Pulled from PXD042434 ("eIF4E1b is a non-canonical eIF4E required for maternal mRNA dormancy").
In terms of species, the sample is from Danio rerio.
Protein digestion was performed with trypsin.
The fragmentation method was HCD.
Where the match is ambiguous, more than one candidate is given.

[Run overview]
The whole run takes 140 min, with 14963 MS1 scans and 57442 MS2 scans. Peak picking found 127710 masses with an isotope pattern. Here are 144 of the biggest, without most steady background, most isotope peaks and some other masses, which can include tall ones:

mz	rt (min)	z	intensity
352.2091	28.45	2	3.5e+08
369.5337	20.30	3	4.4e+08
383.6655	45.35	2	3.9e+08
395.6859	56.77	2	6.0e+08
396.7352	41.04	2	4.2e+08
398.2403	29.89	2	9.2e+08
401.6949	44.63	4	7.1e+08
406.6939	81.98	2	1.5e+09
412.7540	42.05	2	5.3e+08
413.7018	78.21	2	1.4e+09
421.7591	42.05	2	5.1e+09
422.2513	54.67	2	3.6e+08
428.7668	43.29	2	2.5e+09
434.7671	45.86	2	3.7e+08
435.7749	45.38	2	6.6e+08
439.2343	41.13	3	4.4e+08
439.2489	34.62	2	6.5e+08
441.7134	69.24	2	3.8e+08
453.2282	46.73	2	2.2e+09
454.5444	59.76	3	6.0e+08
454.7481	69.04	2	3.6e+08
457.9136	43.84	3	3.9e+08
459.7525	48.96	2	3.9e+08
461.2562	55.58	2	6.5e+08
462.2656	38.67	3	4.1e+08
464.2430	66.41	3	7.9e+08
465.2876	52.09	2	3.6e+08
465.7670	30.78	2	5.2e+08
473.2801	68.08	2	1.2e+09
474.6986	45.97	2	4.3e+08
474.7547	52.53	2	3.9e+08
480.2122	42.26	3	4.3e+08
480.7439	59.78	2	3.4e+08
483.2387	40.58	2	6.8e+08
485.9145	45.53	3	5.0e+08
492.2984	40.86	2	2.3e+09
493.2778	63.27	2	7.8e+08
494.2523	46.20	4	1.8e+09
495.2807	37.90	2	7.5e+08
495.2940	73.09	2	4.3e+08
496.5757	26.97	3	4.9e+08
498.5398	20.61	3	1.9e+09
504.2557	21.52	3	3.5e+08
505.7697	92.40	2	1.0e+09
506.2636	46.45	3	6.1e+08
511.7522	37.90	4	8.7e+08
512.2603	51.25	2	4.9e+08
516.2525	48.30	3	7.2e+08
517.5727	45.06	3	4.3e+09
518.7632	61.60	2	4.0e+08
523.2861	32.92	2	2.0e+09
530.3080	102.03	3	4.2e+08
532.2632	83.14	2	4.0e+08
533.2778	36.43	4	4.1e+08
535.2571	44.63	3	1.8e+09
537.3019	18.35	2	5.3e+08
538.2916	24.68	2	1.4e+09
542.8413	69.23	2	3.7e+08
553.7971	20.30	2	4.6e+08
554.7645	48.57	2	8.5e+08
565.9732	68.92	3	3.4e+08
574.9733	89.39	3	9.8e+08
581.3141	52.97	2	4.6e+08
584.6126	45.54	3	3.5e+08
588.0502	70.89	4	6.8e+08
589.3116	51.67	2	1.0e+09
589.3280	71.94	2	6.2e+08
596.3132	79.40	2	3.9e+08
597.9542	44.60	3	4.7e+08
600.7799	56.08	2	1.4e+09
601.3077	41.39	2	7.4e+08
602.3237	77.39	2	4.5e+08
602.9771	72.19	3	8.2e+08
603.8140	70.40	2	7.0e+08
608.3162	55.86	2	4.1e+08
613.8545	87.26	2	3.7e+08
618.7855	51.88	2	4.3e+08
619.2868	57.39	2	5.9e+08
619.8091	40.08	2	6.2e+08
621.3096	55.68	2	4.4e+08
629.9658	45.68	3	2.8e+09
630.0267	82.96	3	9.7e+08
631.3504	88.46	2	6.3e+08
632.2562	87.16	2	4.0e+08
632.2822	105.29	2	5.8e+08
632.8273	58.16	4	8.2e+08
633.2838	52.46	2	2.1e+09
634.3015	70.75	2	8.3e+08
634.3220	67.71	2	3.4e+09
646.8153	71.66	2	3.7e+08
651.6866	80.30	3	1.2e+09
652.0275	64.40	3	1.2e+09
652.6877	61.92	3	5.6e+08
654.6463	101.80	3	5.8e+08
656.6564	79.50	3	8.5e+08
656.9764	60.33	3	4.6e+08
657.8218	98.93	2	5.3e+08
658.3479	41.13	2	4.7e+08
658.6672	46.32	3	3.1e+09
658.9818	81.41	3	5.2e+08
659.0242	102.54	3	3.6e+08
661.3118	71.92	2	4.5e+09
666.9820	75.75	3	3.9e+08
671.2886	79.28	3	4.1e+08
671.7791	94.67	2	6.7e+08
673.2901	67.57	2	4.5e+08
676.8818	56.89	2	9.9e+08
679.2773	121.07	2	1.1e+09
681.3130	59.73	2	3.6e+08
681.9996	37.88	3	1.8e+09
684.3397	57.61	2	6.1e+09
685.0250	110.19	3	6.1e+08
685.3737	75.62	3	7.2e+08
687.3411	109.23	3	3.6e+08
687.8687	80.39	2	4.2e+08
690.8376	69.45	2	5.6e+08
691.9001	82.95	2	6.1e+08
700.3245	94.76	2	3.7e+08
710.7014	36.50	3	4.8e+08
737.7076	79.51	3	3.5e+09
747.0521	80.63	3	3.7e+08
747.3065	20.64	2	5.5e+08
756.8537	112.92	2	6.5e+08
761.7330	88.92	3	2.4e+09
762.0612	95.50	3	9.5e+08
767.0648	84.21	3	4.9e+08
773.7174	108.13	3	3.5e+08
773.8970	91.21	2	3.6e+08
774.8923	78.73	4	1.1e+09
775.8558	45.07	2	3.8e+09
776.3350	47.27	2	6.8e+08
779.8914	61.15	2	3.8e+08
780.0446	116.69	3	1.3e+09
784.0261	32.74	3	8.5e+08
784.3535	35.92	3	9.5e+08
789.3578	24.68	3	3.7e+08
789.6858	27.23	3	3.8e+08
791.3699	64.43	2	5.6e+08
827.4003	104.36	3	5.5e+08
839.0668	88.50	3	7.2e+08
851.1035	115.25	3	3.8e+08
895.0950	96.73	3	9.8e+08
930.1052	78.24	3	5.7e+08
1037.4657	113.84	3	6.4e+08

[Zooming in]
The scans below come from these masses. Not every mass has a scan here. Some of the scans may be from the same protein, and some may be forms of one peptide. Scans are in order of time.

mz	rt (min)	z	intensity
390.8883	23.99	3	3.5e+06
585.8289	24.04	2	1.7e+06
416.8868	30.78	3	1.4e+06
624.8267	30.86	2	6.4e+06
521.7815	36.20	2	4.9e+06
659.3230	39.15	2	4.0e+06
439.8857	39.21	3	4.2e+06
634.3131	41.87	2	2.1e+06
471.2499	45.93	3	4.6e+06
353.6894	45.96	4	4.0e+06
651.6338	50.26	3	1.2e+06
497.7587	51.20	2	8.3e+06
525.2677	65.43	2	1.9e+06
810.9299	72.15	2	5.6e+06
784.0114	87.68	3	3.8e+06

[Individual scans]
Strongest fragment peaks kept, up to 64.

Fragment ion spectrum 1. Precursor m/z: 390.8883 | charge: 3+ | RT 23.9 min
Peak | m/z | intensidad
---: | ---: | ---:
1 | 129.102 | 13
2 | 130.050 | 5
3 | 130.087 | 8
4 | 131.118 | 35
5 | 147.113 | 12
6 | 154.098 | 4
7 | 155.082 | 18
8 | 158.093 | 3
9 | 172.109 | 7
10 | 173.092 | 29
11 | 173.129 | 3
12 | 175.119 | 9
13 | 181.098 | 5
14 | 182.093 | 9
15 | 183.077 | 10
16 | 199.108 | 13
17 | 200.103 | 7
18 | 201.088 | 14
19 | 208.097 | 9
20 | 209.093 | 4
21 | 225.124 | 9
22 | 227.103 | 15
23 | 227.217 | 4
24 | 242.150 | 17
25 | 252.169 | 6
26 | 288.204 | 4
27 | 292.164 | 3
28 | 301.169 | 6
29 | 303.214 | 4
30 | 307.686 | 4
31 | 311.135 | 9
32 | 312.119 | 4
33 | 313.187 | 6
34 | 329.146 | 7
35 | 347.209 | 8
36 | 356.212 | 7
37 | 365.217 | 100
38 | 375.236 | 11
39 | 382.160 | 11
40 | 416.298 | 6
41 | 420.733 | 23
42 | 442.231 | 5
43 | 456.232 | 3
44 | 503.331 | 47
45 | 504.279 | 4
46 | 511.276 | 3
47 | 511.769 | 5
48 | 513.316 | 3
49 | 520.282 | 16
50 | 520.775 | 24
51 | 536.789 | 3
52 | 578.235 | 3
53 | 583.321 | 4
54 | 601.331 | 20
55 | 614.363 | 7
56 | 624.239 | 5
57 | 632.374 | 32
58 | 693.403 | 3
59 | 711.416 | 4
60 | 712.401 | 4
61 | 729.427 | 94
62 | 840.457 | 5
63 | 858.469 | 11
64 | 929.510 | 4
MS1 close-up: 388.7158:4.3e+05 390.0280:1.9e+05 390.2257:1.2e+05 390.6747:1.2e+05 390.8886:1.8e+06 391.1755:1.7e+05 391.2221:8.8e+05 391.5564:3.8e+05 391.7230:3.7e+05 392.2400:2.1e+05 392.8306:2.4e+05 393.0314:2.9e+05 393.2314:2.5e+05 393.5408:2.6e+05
ID: LQAEPESLRK
Probability correct: 99%
Fragment assignments: 365.217 y6^2 | 729.427 y6 | 503.331 y4 | 632.374 y5 | 173.092 internal AE-CO | 520.775 y9-NH3^2 | 420.733 y7-H2O^2 | 242.150 b2 | 520.282 y9-H2O^2 | 227.103 internal EP | 201.088 internal AE | 199.108 internal EP-CO | 129.102 y1-H2O | 147.113 y1 | 858.469 y7 | 183.077 internal AE-H2O | 225.124 b2-NH3 | 311.135 internal QAE-H2O | 130.087 y1-NH3 | 614.363 y5-H2O | 200.103 internal QA | 356.212 y6-H2O^2 | 172.109 internal QA-CO | 329.146 internal QAE | 416.298 y3 | 252.169 y4^2 | 313.187 b3 | 840.457 y7-H2O | 442.231 b4 | 303.214 y2 | 712.401 y6-NH3 | 209.093 internal EP-H2O | 583.321 internal PESLR | 711.416 y6-H2O | 307.686 y5-H2O^2 | 929.510 y8

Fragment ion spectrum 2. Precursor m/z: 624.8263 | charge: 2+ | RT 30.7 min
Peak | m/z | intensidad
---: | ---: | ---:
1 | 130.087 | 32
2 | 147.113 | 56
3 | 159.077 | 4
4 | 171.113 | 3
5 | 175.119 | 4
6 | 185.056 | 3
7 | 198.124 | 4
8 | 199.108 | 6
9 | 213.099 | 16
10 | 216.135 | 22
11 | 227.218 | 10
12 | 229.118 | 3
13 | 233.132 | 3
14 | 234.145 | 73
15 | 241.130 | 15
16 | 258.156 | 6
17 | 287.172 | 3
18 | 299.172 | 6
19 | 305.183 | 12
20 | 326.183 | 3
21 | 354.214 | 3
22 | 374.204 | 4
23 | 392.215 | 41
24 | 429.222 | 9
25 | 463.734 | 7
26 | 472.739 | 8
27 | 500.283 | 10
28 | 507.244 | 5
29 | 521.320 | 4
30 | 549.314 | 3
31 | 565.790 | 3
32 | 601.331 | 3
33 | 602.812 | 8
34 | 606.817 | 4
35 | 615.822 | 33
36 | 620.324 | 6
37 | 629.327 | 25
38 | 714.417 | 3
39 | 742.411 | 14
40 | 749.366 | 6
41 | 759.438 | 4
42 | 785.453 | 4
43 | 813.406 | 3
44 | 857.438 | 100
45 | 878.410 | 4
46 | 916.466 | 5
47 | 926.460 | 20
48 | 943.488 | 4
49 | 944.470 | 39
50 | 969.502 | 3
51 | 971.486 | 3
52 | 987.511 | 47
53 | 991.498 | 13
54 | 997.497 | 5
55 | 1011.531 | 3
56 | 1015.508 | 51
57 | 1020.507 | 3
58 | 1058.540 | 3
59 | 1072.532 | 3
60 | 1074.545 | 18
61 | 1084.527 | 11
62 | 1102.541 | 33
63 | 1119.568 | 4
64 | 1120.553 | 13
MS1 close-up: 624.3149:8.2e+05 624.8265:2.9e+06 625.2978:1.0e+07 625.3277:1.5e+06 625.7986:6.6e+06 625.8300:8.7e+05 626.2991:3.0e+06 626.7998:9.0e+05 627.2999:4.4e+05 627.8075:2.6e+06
ID: TRLEELDSASK
Probability correct: 99%
Fragment assignments: 857.438 b7 | 234.145 y2 | 147.113 y1 | 1015.508 b9 | 987.511 a9 | 392.215 y4 | 944.470 b8 | 615.822 prec-H2O^2 | 1102.541 b10 | 130.087 y1-NH3 | 629.327 b5 | 216.135 y2-H2O | 926.460 b8-H2O | 1074.545 a10 | 241.130 b2-NH3 | 742.411 b6 | 991.498 y9 | 305.183 y3 | 1084.527 b10-H2O | 500.283 b4 | 429.222 b7^2 | 472.739 b8^2 | 463.734 b8-H2O^2 | 749.366 y7 | 258.156 b2 | 620.324 y6 | 997.497 b9-H2O | 507.244 y5 | 878.410 y8 | 159.077 internal SA | 374.204 y4-H2O | 714.417 a6 | 601.331 a5 | 565.790 y10-NH3^2 | 229.118 internal LD | 287.172 y3-H2O | 354.214 b3-NH3

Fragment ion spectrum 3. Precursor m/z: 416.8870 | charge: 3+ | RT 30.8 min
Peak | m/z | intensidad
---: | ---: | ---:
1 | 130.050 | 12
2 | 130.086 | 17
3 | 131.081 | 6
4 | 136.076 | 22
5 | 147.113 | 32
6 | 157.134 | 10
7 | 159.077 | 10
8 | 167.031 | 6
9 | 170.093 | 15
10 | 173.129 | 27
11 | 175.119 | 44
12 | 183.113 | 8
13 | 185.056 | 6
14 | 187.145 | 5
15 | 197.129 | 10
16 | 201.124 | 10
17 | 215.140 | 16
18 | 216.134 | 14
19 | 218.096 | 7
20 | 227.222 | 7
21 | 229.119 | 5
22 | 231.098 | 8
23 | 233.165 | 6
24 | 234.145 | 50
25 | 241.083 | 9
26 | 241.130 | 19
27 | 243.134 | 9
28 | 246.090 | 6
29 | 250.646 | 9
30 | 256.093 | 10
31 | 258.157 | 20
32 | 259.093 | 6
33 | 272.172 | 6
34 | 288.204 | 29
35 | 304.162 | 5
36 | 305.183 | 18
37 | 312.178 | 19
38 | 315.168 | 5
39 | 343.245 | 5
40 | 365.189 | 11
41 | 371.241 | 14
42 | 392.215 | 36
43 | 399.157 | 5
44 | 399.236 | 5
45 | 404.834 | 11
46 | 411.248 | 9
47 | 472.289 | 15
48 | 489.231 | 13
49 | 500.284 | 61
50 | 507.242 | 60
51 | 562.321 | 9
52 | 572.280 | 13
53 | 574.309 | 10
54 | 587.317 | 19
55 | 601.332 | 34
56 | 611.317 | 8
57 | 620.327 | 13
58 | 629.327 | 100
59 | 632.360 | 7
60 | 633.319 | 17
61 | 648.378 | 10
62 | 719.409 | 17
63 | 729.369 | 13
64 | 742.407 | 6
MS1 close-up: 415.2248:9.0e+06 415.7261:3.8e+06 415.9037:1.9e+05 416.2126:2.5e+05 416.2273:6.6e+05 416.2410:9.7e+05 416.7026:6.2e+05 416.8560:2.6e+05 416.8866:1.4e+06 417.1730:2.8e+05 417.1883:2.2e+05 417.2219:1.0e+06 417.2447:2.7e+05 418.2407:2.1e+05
The same neutral mass as scan 2, at another charge and at about the same time. The peaks in common include scan 2's b5, b6, y1, y2, y3, y4, y5 and y6.
ID: TRLEELDSASK
Probability correct: 99%
Fragment assignments: 629.327 b5 | 500.284 b4 | 507.242 y5 | 234.145 y2 | 392.215 y4 | 601.332 a5 | 147.113 y1 | 258.157 b2 | 241.130 b2-NH3 | 305.183 y3 | 130.086 y1-NH3 | 215.140 internal LE-CO | 472.289 a4 | 371.241 b3 | 216.134 y2-H2O | 489.231 y5-H2O | 620.327 y6 | 201.124 internal LD-CO | 159.077 internal SA | 250.646 b4^2 | 241.083 internal EE-H2O | 243.134 internal LE | 231.098 internal EE-CO | 611.317 b5-H2O | 742.407 b6 | 259.093 internal EE | 131.081 internal SA-CO | 229.119 internal LD | 315.168 b5^2 | 399.236 internal RLE | 343.245 a3

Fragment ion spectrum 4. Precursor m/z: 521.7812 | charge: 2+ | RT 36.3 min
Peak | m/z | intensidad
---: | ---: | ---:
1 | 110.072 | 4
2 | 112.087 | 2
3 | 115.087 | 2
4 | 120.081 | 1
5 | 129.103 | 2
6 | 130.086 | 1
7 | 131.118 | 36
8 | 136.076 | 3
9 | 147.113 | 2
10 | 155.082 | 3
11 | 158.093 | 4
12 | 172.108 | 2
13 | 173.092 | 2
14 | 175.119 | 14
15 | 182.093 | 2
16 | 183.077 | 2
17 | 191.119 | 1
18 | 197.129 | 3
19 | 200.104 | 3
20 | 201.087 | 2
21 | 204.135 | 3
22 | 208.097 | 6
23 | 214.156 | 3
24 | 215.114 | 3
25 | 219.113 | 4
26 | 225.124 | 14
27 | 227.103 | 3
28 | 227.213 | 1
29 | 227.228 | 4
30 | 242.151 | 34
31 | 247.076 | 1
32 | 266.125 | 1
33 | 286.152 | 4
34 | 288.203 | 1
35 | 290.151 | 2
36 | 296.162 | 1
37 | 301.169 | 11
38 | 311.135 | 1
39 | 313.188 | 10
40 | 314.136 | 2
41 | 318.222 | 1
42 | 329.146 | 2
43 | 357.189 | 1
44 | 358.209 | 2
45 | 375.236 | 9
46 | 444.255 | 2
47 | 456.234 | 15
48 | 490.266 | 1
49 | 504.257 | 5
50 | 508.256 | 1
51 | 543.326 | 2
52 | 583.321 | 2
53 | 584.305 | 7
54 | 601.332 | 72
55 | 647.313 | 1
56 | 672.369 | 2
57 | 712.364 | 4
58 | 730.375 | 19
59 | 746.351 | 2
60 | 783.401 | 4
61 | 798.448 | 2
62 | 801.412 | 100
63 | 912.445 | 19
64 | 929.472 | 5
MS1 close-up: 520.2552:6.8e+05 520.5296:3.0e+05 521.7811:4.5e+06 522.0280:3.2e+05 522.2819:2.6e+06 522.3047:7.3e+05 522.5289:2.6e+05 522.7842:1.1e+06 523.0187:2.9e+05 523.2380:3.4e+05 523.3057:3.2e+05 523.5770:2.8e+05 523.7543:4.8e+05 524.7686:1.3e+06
Against scan 1, the neutral mass is about 128.10 Da lighter. Recurring here: scan 1's b2 and b3. Shifted by that mass, divided by the ion's charge: that scan's y2 to 175.119 (y1 here), y3 to 288.203 (y2 here), y4 to 375.236 (y3 here), y6 to 601.332 (y5 here), y6^2 to 301.169 (y5^2 here).
ID: LQAEPESLR
Probability correct: 99%
Fragment assignments: 801.412 y7 | 601.332 y5 | 242.151 b2 | 912.445 y8-NH3 | 730.375 y6 | 456.234 y8-H2O^2 | 175.119 y1 | 225.124 b2-NH3 | 301.169 y5^2 | 313.188 b3 | 375.236 y3 | 584.305 y5-NH3 | 929.472 y8 | 158.093 y1-NH3 | 712.364 y6-H2O | 783.401 y7-H2O | 214.156 a2 | 227.103 internal EP | 200.104 internal QA | 329.146 internal QAE | 173.092 internal AE-CO | 314.136 internal PES | 201.087 internal AE | 583.321 y5-H2O | 172.108 internal QA-CO | 112.087 immonium R-NH3 | 183.077 internal AE-H2O | 358.209 y3-NH3 | 311.135 internal QAE-H2O | 288.203 y2 | 296.162 b3-NH3

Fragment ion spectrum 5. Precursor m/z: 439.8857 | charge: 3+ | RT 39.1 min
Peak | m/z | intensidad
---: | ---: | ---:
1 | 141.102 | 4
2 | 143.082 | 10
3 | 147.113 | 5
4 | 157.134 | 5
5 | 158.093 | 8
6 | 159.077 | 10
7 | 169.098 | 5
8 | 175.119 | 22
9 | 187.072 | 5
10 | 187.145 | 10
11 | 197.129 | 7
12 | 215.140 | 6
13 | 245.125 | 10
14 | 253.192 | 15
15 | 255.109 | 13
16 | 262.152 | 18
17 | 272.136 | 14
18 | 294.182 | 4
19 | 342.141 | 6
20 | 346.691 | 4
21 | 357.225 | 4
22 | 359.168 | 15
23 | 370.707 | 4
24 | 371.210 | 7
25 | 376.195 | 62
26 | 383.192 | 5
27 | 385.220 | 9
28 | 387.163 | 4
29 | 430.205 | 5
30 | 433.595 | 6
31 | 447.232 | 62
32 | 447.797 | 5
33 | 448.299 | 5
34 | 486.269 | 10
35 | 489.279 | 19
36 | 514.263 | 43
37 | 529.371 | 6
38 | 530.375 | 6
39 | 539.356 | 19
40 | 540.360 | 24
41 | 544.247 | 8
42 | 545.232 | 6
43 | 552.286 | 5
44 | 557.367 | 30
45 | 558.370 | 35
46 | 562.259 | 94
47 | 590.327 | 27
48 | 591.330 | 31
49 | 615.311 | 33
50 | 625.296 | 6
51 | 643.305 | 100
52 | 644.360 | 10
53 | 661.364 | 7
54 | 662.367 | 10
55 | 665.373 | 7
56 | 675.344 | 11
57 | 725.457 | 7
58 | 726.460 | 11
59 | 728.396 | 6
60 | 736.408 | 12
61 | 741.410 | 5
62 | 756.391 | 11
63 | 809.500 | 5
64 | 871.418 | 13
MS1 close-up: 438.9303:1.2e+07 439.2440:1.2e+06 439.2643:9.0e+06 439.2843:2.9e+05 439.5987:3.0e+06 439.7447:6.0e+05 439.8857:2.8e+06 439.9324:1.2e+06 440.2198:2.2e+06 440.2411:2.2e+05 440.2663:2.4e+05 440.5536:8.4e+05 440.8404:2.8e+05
ID: DRLEELDANSR
Probability correct: 99%
Fragment assignments: 643.305 b5 | 562.259 y5 | 376.195 y3 | 447.232 y4 | 514.263 b4 | 615.311 a5 | 175.119 y1 | 262.152 y2 | 359.168 y3-NH3 | 272.136 b2 | 871.418 b7 | 255.109 b2-NH3 | 756.391 b6 | 675.344 y6 | 245.125 y2-NH3 | 486.269 a4 | 159.077 internal DA-CO | 385.220 b3 | 544.247 y5-H2O | 158.093 y1-NH3 | 545.232 y5-NH3 | 625.296 b5-H2O | 728.396 a6 | 187.072 internal DA | 430.205 y4-NH3 | 357.225 a3

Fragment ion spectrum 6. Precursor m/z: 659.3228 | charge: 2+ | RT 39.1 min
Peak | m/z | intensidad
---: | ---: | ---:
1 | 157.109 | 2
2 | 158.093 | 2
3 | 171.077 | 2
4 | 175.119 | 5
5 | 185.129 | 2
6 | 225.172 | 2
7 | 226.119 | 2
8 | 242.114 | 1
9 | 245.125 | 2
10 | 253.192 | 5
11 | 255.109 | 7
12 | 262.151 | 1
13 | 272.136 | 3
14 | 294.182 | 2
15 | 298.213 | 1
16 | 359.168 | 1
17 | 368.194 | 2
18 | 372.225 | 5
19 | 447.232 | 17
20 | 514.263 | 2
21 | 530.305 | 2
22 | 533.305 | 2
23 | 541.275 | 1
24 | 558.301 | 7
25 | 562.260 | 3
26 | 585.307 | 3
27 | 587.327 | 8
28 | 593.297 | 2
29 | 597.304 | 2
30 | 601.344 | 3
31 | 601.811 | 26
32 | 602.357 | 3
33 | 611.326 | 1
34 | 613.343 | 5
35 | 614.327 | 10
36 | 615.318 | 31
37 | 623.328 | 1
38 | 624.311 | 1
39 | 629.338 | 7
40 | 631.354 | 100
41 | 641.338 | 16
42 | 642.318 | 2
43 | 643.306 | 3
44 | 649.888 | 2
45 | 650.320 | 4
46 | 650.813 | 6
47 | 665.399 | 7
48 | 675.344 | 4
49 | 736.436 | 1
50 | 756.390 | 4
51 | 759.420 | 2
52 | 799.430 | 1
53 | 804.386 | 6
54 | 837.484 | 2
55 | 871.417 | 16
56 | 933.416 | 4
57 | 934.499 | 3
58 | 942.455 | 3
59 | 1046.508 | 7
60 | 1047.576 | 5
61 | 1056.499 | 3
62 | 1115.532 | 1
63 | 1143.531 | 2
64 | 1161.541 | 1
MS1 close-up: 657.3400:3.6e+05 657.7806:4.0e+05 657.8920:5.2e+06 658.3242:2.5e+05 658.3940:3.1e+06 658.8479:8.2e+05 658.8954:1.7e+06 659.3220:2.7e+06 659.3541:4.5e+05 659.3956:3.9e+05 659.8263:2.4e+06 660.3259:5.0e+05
The same neutral mass as scan 5, in a different charge state and at about the same time. Recurring here: that scan's b5, b6, b7, y1, y2, y4, y5 and y6.
ID: DRLEELDANSR
Probability correct: 99%
Fragment assignments: 601.811 y10^2 | 447.232 y4 | 871.417 b7 | 255.109 b2-NH3 | 1046.508 y9 | 650.813 prec-NH3^2 | 804.386 y7 | 175.119 y1 | 650.320 prec-H2O^2 | 675.344 y6 | 756.390 b6 | 643.306 b5 | 272.136 b2 | 1056.499 b9 | 942.455 b8 | 562.260 y5 | 514.263 b4 | 593.297 y10-NH3^2 | 368.194 b3-NH3 | 245.125 y2-NH3 | 158.093 y1-NH3 | 1143.531 b10 | 157.109 y1-H2O | 262.151 y2 | 359.168 y3-NH3 | 1115.532 a10

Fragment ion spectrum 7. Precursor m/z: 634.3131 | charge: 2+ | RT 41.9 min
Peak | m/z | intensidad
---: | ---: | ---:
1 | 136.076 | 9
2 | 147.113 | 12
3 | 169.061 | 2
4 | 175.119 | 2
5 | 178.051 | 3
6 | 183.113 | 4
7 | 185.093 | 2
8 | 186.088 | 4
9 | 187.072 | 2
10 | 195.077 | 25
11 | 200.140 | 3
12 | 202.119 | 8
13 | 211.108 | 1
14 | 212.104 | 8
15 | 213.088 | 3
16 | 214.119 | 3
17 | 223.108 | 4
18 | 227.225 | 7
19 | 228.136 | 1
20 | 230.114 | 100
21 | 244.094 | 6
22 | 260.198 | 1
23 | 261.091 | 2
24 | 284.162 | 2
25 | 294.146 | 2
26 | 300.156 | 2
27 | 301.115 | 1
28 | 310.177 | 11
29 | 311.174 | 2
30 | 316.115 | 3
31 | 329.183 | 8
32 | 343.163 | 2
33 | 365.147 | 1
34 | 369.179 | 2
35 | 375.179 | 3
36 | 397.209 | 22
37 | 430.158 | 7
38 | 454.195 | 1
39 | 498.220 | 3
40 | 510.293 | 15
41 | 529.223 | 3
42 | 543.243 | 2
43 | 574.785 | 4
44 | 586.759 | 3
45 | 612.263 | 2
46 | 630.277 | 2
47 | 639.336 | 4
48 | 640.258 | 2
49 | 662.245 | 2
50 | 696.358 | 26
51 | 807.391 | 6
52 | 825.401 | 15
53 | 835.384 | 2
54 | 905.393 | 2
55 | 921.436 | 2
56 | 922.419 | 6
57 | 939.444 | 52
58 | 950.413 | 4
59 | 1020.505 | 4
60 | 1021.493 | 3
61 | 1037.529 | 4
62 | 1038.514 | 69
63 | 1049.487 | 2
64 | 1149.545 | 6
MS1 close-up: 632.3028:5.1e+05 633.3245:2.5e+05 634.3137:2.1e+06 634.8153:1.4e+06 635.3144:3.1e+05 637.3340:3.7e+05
ID: TQVNEGELSYK
Probability correct: 99%
Fragment assignments: 230.114 b2 | 1038.514 y9 | 939.444 y8 | 696.358 y6 | 397.209 y3 | 825.401 y7 | 510.293 y4 | 147.113 y1 | 310.177 y2 | 136.076 immonium Y | 212.104 b2-H2O | 202.119 a2 | 329.183 b3 | 430.158 internal NEGE | 922.419 y8-NH3 | 807.391 y7-H2O | 1149.545 y10-NH3 | 244.094 internal NE | 639.336 y5 | 574.785 y10-H2O^2 | 1020.505 y9-H2O | 200.140 internal QV-CO | 1021.493 y9-NH3 | 213.088 b2-NH3 | 214.119 internal VN | 316.115 internal EGE | 921.436 y8-H2O | 311.174 b3-H2O | 612.263 b6-NH3 | 169.061 internal EG-H2O | 343.163 internal VNE | 187.072 internal EG | 300.156 internal GEL | 301.115 internal NEG | 228.136 internal QV

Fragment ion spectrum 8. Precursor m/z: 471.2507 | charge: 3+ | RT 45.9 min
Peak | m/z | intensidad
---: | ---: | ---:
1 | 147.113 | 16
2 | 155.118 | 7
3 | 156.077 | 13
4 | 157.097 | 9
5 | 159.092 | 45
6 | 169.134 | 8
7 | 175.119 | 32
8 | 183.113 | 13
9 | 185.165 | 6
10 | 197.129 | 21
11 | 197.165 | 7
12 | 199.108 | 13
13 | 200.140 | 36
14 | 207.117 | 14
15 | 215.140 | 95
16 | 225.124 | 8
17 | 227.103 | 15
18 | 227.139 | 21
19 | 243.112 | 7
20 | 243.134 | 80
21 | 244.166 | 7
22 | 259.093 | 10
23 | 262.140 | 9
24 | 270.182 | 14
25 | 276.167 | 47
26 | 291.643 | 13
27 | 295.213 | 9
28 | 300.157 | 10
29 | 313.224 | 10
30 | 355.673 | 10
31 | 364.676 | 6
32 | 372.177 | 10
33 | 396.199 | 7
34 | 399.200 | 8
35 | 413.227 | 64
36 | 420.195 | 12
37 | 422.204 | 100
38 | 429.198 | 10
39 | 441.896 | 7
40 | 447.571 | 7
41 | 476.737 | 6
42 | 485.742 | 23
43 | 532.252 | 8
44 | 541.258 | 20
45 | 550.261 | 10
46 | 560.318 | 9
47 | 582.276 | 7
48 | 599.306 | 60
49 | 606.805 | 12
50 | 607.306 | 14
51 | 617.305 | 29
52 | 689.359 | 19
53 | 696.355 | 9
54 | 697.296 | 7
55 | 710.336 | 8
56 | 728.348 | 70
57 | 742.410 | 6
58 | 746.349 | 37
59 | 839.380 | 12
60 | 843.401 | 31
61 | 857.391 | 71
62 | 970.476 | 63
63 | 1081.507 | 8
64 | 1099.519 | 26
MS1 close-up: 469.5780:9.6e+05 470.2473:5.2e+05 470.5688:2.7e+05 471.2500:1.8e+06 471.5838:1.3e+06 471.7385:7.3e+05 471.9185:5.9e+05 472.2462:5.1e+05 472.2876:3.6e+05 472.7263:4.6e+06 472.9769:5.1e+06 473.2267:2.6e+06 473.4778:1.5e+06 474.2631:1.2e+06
ID: AKLELEEWHTR
Probability correct: 99%
Fragment assignments: 215.140 internal LE-CO | 243.134 internal LE | 857.391 y6 | 728.348 y5 | 413.227 y3 | 970.476 y7 | 599.306 y4 | 276.167 y2 | 159.092 immonium W | 200.140 b2 | 175.119 y1 | 1099.519 y8 | 485.742 y7^2 | 541.258 y8-H2O^2 | 607.306 y9^2 M+1 | 207.117 y3^2 | 183.113 b2-NH3 | 291.643 y4-NH3^2 | 839.380 y6-H2O | 606.805 y9^2 | 420.195 y6-H2O^2 | 300.157 y4^2 | 259.093 internal EE | 355.673 y5-H2O^2 | 372.177 internal ELE | 550.261 y8^2 | 313.224 b3 | 429.198 y6^2 | 295.213 b3-H2O | 225.124 internal LE-H2O | 710.336 y5-H2O | 1081.507 y8-H2O | 447.571 y10^3 | 582.276 y4-NH3 | 396.199 y3-NH3 | 476.737 y7-H2O^2 | 364.676 y5^2

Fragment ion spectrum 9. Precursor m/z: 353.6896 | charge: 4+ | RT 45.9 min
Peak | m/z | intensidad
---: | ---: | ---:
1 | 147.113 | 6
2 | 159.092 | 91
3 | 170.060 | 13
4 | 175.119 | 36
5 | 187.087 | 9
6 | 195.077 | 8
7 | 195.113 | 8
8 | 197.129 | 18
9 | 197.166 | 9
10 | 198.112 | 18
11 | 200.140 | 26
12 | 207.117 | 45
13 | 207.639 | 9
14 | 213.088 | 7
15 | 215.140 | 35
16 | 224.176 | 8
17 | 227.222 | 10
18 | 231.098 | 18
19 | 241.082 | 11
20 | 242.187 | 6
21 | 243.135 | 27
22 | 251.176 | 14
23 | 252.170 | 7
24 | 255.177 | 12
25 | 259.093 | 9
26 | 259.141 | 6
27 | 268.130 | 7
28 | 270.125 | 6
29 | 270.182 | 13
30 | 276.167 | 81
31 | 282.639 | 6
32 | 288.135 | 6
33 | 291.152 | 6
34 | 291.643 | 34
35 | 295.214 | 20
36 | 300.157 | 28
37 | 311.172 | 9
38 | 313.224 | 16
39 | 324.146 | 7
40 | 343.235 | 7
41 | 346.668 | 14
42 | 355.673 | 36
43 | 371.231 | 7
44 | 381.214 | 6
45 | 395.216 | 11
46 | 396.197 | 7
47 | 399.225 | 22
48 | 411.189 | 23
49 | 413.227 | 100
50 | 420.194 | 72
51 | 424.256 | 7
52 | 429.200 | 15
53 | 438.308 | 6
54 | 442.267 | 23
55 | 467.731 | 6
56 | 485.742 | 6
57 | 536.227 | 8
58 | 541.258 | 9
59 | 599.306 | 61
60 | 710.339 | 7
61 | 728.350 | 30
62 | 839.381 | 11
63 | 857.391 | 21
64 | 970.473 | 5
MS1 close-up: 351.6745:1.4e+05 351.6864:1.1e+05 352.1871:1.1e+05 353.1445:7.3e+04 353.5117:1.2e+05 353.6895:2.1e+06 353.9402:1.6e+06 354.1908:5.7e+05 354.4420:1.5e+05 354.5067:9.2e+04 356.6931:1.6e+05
The same neutral mass as scan 8, at another charge and at about the same time. The peaks in common include scan 8's y3^2, y4, y4^2, y5, y6, y6^2, y7 and y7^2.
ID: AKLELEEWHTR
Probability correct: 99%
Fragment assignments: 413.227 y3 | 159.092 immonium W | 276.167 y2 | 420.194 y6-H2O^2 | 599.306 y4 | 207.117 y3^2 | 175.119 y1 | 355.673 y5-H2O^2 | 215.140 internal LE-CO | 291.643 y4-NH3^2 | 728.350 y5 | 300.157 y4^2 | 243.135 internal LE | 200.140 b2 | 442.267 b4 | 857.391 y6 | 295.214 b3-H2O | 198.112 y3-H2O^2 | 231.098 internal EE-CO | 313.224 b3 | 429.200 y6^2 | 839.381 y6-H2O | 241.082 internal EE-H2O | 395.216 y3-H2O | 259.093 internal EE | 541.258 y8-H2O^2 | 371.231 internal KLE | 710.339 y5-H2O | 324.146 internal WH | 424.256 b4-H2O | 396.197 y3-NH3 | 485.742 y7^2 | 291.152 y4-H2O^2 | 259.141 y2-NH3 | 242.187 internal KL | 970.473 y7

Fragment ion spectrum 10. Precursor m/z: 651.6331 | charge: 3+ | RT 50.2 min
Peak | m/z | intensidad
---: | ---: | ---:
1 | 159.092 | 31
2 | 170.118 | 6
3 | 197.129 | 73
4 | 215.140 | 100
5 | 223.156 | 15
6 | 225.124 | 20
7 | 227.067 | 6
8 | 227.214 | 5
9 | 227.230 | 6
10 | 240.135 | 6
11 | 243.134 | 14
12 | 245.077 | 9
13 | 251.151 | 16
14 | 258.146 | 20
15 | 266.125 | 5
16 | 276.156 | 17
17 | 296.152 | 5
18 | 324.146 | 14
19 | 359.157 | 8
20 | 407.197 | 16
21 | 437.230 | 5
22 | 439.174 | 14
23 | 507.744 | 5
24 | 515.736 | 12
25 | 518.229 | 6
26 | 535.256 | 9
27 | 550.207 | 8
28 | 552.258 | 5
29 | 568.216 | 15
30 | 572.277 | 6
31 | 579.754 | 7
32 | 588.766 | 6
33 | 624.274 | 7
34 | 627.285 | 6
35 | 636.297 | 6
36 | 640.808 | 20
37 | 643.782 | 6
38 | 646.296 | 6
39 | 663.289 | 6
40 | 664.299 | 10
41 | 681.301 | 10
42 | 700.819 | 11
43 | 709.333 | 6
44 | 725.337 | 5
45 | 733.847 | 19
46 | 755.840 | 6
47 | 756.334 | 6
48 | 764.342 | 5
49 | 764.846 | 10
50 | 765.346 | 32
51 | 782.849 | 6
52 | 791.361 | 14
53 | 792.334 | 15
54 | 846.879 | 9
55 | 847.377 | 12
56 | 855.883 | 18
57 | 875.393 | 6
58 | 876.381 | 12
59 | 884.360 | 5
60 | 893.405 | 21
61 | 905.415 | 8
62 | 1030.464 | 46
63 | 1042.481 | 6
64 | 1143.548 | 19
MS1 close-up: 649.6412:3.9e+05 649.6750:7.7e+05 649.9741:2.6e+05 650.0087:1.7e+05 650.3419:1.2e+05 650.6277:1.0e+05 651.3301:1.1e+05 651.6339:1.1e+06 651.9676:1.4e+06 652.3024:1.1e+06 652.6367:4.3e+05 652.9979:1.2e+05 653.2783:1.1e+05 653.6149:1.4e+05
ID: ELEDWHIHQTEQMEK
Probability correct: 99%
Fragment assignments: 215.140 a2 | 1030.464 y8 | 765.346 y6 | 159.092 immonium W | 893.405 y7 | 225.124 b2-H2O | 640.808 y10^2 | 258.146 y2-H2O | 1143.548 y9 | 733.847 y11^2 | 855.883 y13^2 | 276.156 y2 | 251.151 internal HI | 407.197 y3 | 223.156 internal HI-CO | 568.216 internal EDWH | 792.334 b6-H2O | 243.134 b2 | 439.174 internal DWH | 791.361 y12^2 | 324.146 internal WH | 847.377 y13-NH3^2 | 515.736 y8^2 | 876.381 y7-NH3 | 700.819 b11-H2O^2 | 664.299 y5 | 764.846 b12-H2O^2 | 535.256 y4 | 846.879 y13-H2O^2 | 245.077 internal ED | 905.415 b7-H2O | 359.157 internal QTE | 572.277 y9^2 | 227.067 internal ED-H2O | 636.297 b10-H2O^2 | 875.393 y7-H2O | 1042.481 b8-H2O | 782.849 y12-NH3^2 | 518.229 y4-NH3 | 725.337 y11-NH3^2 | 437.230 internal WHI | 266.125 internal HQ | 552.258 internal DWHI | 296.152 internal WH-CO

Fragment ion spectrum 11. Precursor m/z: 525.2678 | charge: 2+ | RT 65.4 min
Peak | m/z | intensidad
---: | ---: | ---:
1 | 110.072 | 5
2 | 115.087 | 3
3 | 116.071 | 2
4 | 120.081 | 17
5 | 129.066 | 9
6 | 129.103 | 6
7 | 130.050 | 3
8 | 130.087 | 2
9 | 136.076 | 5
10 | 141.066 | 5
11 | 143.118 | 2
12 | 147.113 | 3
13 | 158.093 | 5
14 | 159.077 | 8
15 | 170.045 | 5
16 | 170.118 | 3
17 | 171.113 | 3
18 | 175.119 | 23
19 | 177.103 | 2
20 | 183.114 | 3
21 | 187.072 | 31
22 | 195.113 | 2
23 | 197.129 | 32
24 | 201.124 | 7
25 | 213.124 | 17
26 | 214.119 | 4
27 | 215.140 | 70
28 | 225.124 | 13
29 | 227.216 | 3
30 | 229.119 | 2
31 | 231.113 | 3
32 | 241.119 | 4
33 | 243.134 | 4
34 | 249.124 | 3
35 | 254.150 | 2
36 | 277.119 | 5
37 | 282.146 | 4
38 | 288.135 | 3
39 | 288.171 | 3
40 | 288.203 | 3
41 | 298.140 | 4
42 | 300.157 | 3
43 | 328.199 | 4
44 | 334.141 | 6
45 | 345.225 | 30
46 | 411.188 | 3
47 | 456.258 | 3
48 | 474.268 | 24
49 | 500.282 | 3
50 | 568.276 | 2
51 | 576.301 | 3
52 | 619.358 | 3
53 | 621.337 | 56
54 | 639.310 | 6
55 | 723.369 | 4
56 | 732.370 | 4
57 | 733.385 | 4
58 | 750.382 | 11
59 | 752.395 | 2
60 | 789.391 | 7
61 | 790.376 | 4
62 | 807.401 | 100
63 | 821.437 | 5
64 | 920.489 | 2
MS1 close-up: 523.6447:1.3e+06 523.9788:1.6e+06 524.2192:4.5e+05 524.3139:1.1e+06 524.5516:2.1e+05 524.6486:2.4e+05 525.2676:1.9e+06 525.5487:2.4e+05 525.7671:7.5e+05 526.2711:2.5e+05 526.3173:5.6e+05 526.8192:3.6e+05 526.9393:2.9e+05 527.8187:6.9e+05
ID: EIGEFEGLR
Probability correct: 99%
Fragment assignments: 807.401 y7 | 215.140 a2 | 621.337 y5 | 187.072 internal GE | 345.225 y3 | 474.268 y4 | 175.119 y1 | 120.081 immonium F | 225.124 b2-H2O | 750.382 y6 | 159.077 internal GE-CO | 789.391 y7-H2O | 334.141 internal GEF | 158.093 y1-NH3 | 277.119 internal EF | 243.134 b2 | 732.370 y6-H2O | 790.376 y7-NH3 | 282.146 b3-H2O | 328.199 y3-NH3 | 456.258 y4-H2O | 411.188 b4-H2O | 171.113 internal IG | 300.157 b3 | 288.203 y2 | 249.124 internal EF-CO | 143.118 internal IG-CO | 920.489 y8

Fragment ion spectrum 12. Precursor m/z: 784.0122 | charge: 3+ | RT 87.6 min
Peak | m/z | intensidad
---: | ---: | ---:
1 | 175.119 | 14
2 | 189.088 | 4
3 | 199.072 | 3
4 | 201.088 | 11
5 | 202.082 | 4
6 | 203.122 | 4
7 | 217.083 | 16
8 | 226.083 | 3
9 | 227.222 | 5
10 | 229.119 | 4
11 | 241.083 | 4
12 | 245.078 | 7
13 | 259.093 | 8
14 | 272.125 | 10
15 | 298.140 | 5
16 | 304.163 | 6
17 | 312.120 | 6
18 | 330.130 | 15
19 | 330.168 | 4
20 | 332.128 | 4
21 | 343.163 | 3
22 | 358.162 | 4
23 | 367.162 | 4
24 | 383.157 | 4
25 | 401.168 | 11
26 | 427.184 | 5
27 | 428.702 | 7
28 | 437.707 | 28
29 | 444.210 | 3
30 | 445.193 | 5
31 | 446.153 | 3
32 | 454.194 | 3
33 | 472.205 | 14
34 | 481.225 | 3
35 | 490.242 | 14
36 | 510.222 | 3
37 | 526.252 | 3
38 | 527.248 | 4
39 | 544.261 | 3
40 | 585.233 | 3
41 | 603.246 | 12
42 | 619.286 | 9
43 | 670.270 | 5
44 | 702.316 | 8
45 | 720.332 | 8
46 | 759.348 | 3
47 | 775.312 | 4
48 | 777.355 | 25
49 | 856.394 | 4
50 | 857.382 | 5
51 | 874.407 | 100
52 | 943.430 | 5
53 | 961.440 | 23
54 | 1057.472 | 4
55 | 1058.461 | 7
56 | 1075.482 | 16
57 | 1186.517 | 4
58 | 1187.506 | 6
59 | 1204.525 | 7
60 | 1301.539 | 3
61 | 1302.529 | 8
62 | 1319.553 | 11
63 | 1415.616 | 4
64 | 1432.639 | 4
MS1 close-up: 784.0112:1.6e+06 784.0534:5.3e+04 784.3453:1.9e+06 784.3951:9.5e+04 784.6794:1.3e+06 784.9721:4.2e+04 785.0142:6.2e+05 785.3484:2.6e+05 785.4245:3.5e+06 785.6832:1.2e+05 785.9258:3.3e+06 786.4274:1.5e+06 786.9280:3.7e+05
ID: AAEEAMVSELDENSPGTEWER
Probability correct: 99%
Fragment assignments: 874.407 y7 | 437.707 y7^2 | 777.355 y6 | 961.440 y8 | 1075.482 y9 | 217.083 internal SE | 330.130 internal AEE | 472.205 b5 | 490.242 y3 | 175.119 y1 | 603.246 b6 | 201.088 internal AE | 1319.553 y11 | 401.168 b4 | 272.125 b3 | 619.286 y4 | 1302.529 y11-NH3 | 259.093 internal EE | 720.332 y5 | 702.316 b7 | 1058.461 y9-NH3 | 428.702 y7-H2O^2 | 245.078 internal DE | 1204.525 y10 | 1187.506 y10-NH3 | 312.120 internal AEE-H2O | 304.163 y2 | 445.193 internal SELD | 943.430 y8-H2O | 857.382 y7-NH3 | 332.128 internal EAM | 189.088 internal SE-CO | 856.394 y7-H2O | 1057.472 y9-H2O | 330.168 internal SEL | 229.119 internal LD | 358.162 internal ELD | 202.082 internal NS | 383.157 b4-H2O | 241.083 internal EE-H2O | 1415.616 y12-NH3 | 1186.517 y10-H2O | 1432.639 y12 | 481.225 y8^2 | 454.194 b5-H2O | 444.210 a5 | 1301.539 y11-H2O | 343.163 internal SPGT | 199.072 internal SE-H2O | 759.348 y6-H2O | 585.233 b6-H2O | 446.153 internal DENS

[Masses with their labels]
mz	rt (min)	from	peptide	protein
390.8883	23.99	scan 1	LQAEPESLRK	clta
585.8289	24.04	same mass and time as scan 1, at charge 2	LQAEPESLRK	clta
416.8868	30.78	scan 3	TRLEELDSASK	a variant or close relative of clta
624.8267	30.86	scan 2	TRLEELDSASK	a variant or close relative of clta
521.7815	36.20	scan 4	LQAEPESLR	clta
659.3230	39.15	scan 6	DRLEELDANSR	clta
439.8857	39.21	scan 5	DRLEELDANSR	clta
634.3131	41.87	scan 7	TQVNEGELSYK	rangap1a
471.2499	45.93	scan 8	AKLELEEWHTR	clta
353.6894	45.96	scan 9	AKLELEEWHTR	clta
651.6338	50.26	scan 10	ELEDWHIHQTEQMEK	a variant or close relative of clta
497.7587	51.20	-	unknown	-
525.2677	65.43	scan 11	EIGEFEGLR	rangap1a
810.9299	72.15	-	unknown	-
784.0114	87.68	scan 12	AAEEAMVSELDENSPGTEWER	clta

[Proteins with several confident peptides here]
- Scans 1, 2, 3, 4, 5, 6, 8, 9, 10 and 12: 7 peptides of Clathrin light chain (clta, Q6P937) or of its close relatives.
- Scans 7 and 11: 2 peptides of Ran GTPase-activating protein 1 (rangap1a, Q08BV5). These scans cover residues 16-26 and 44-52 of its 570 residues.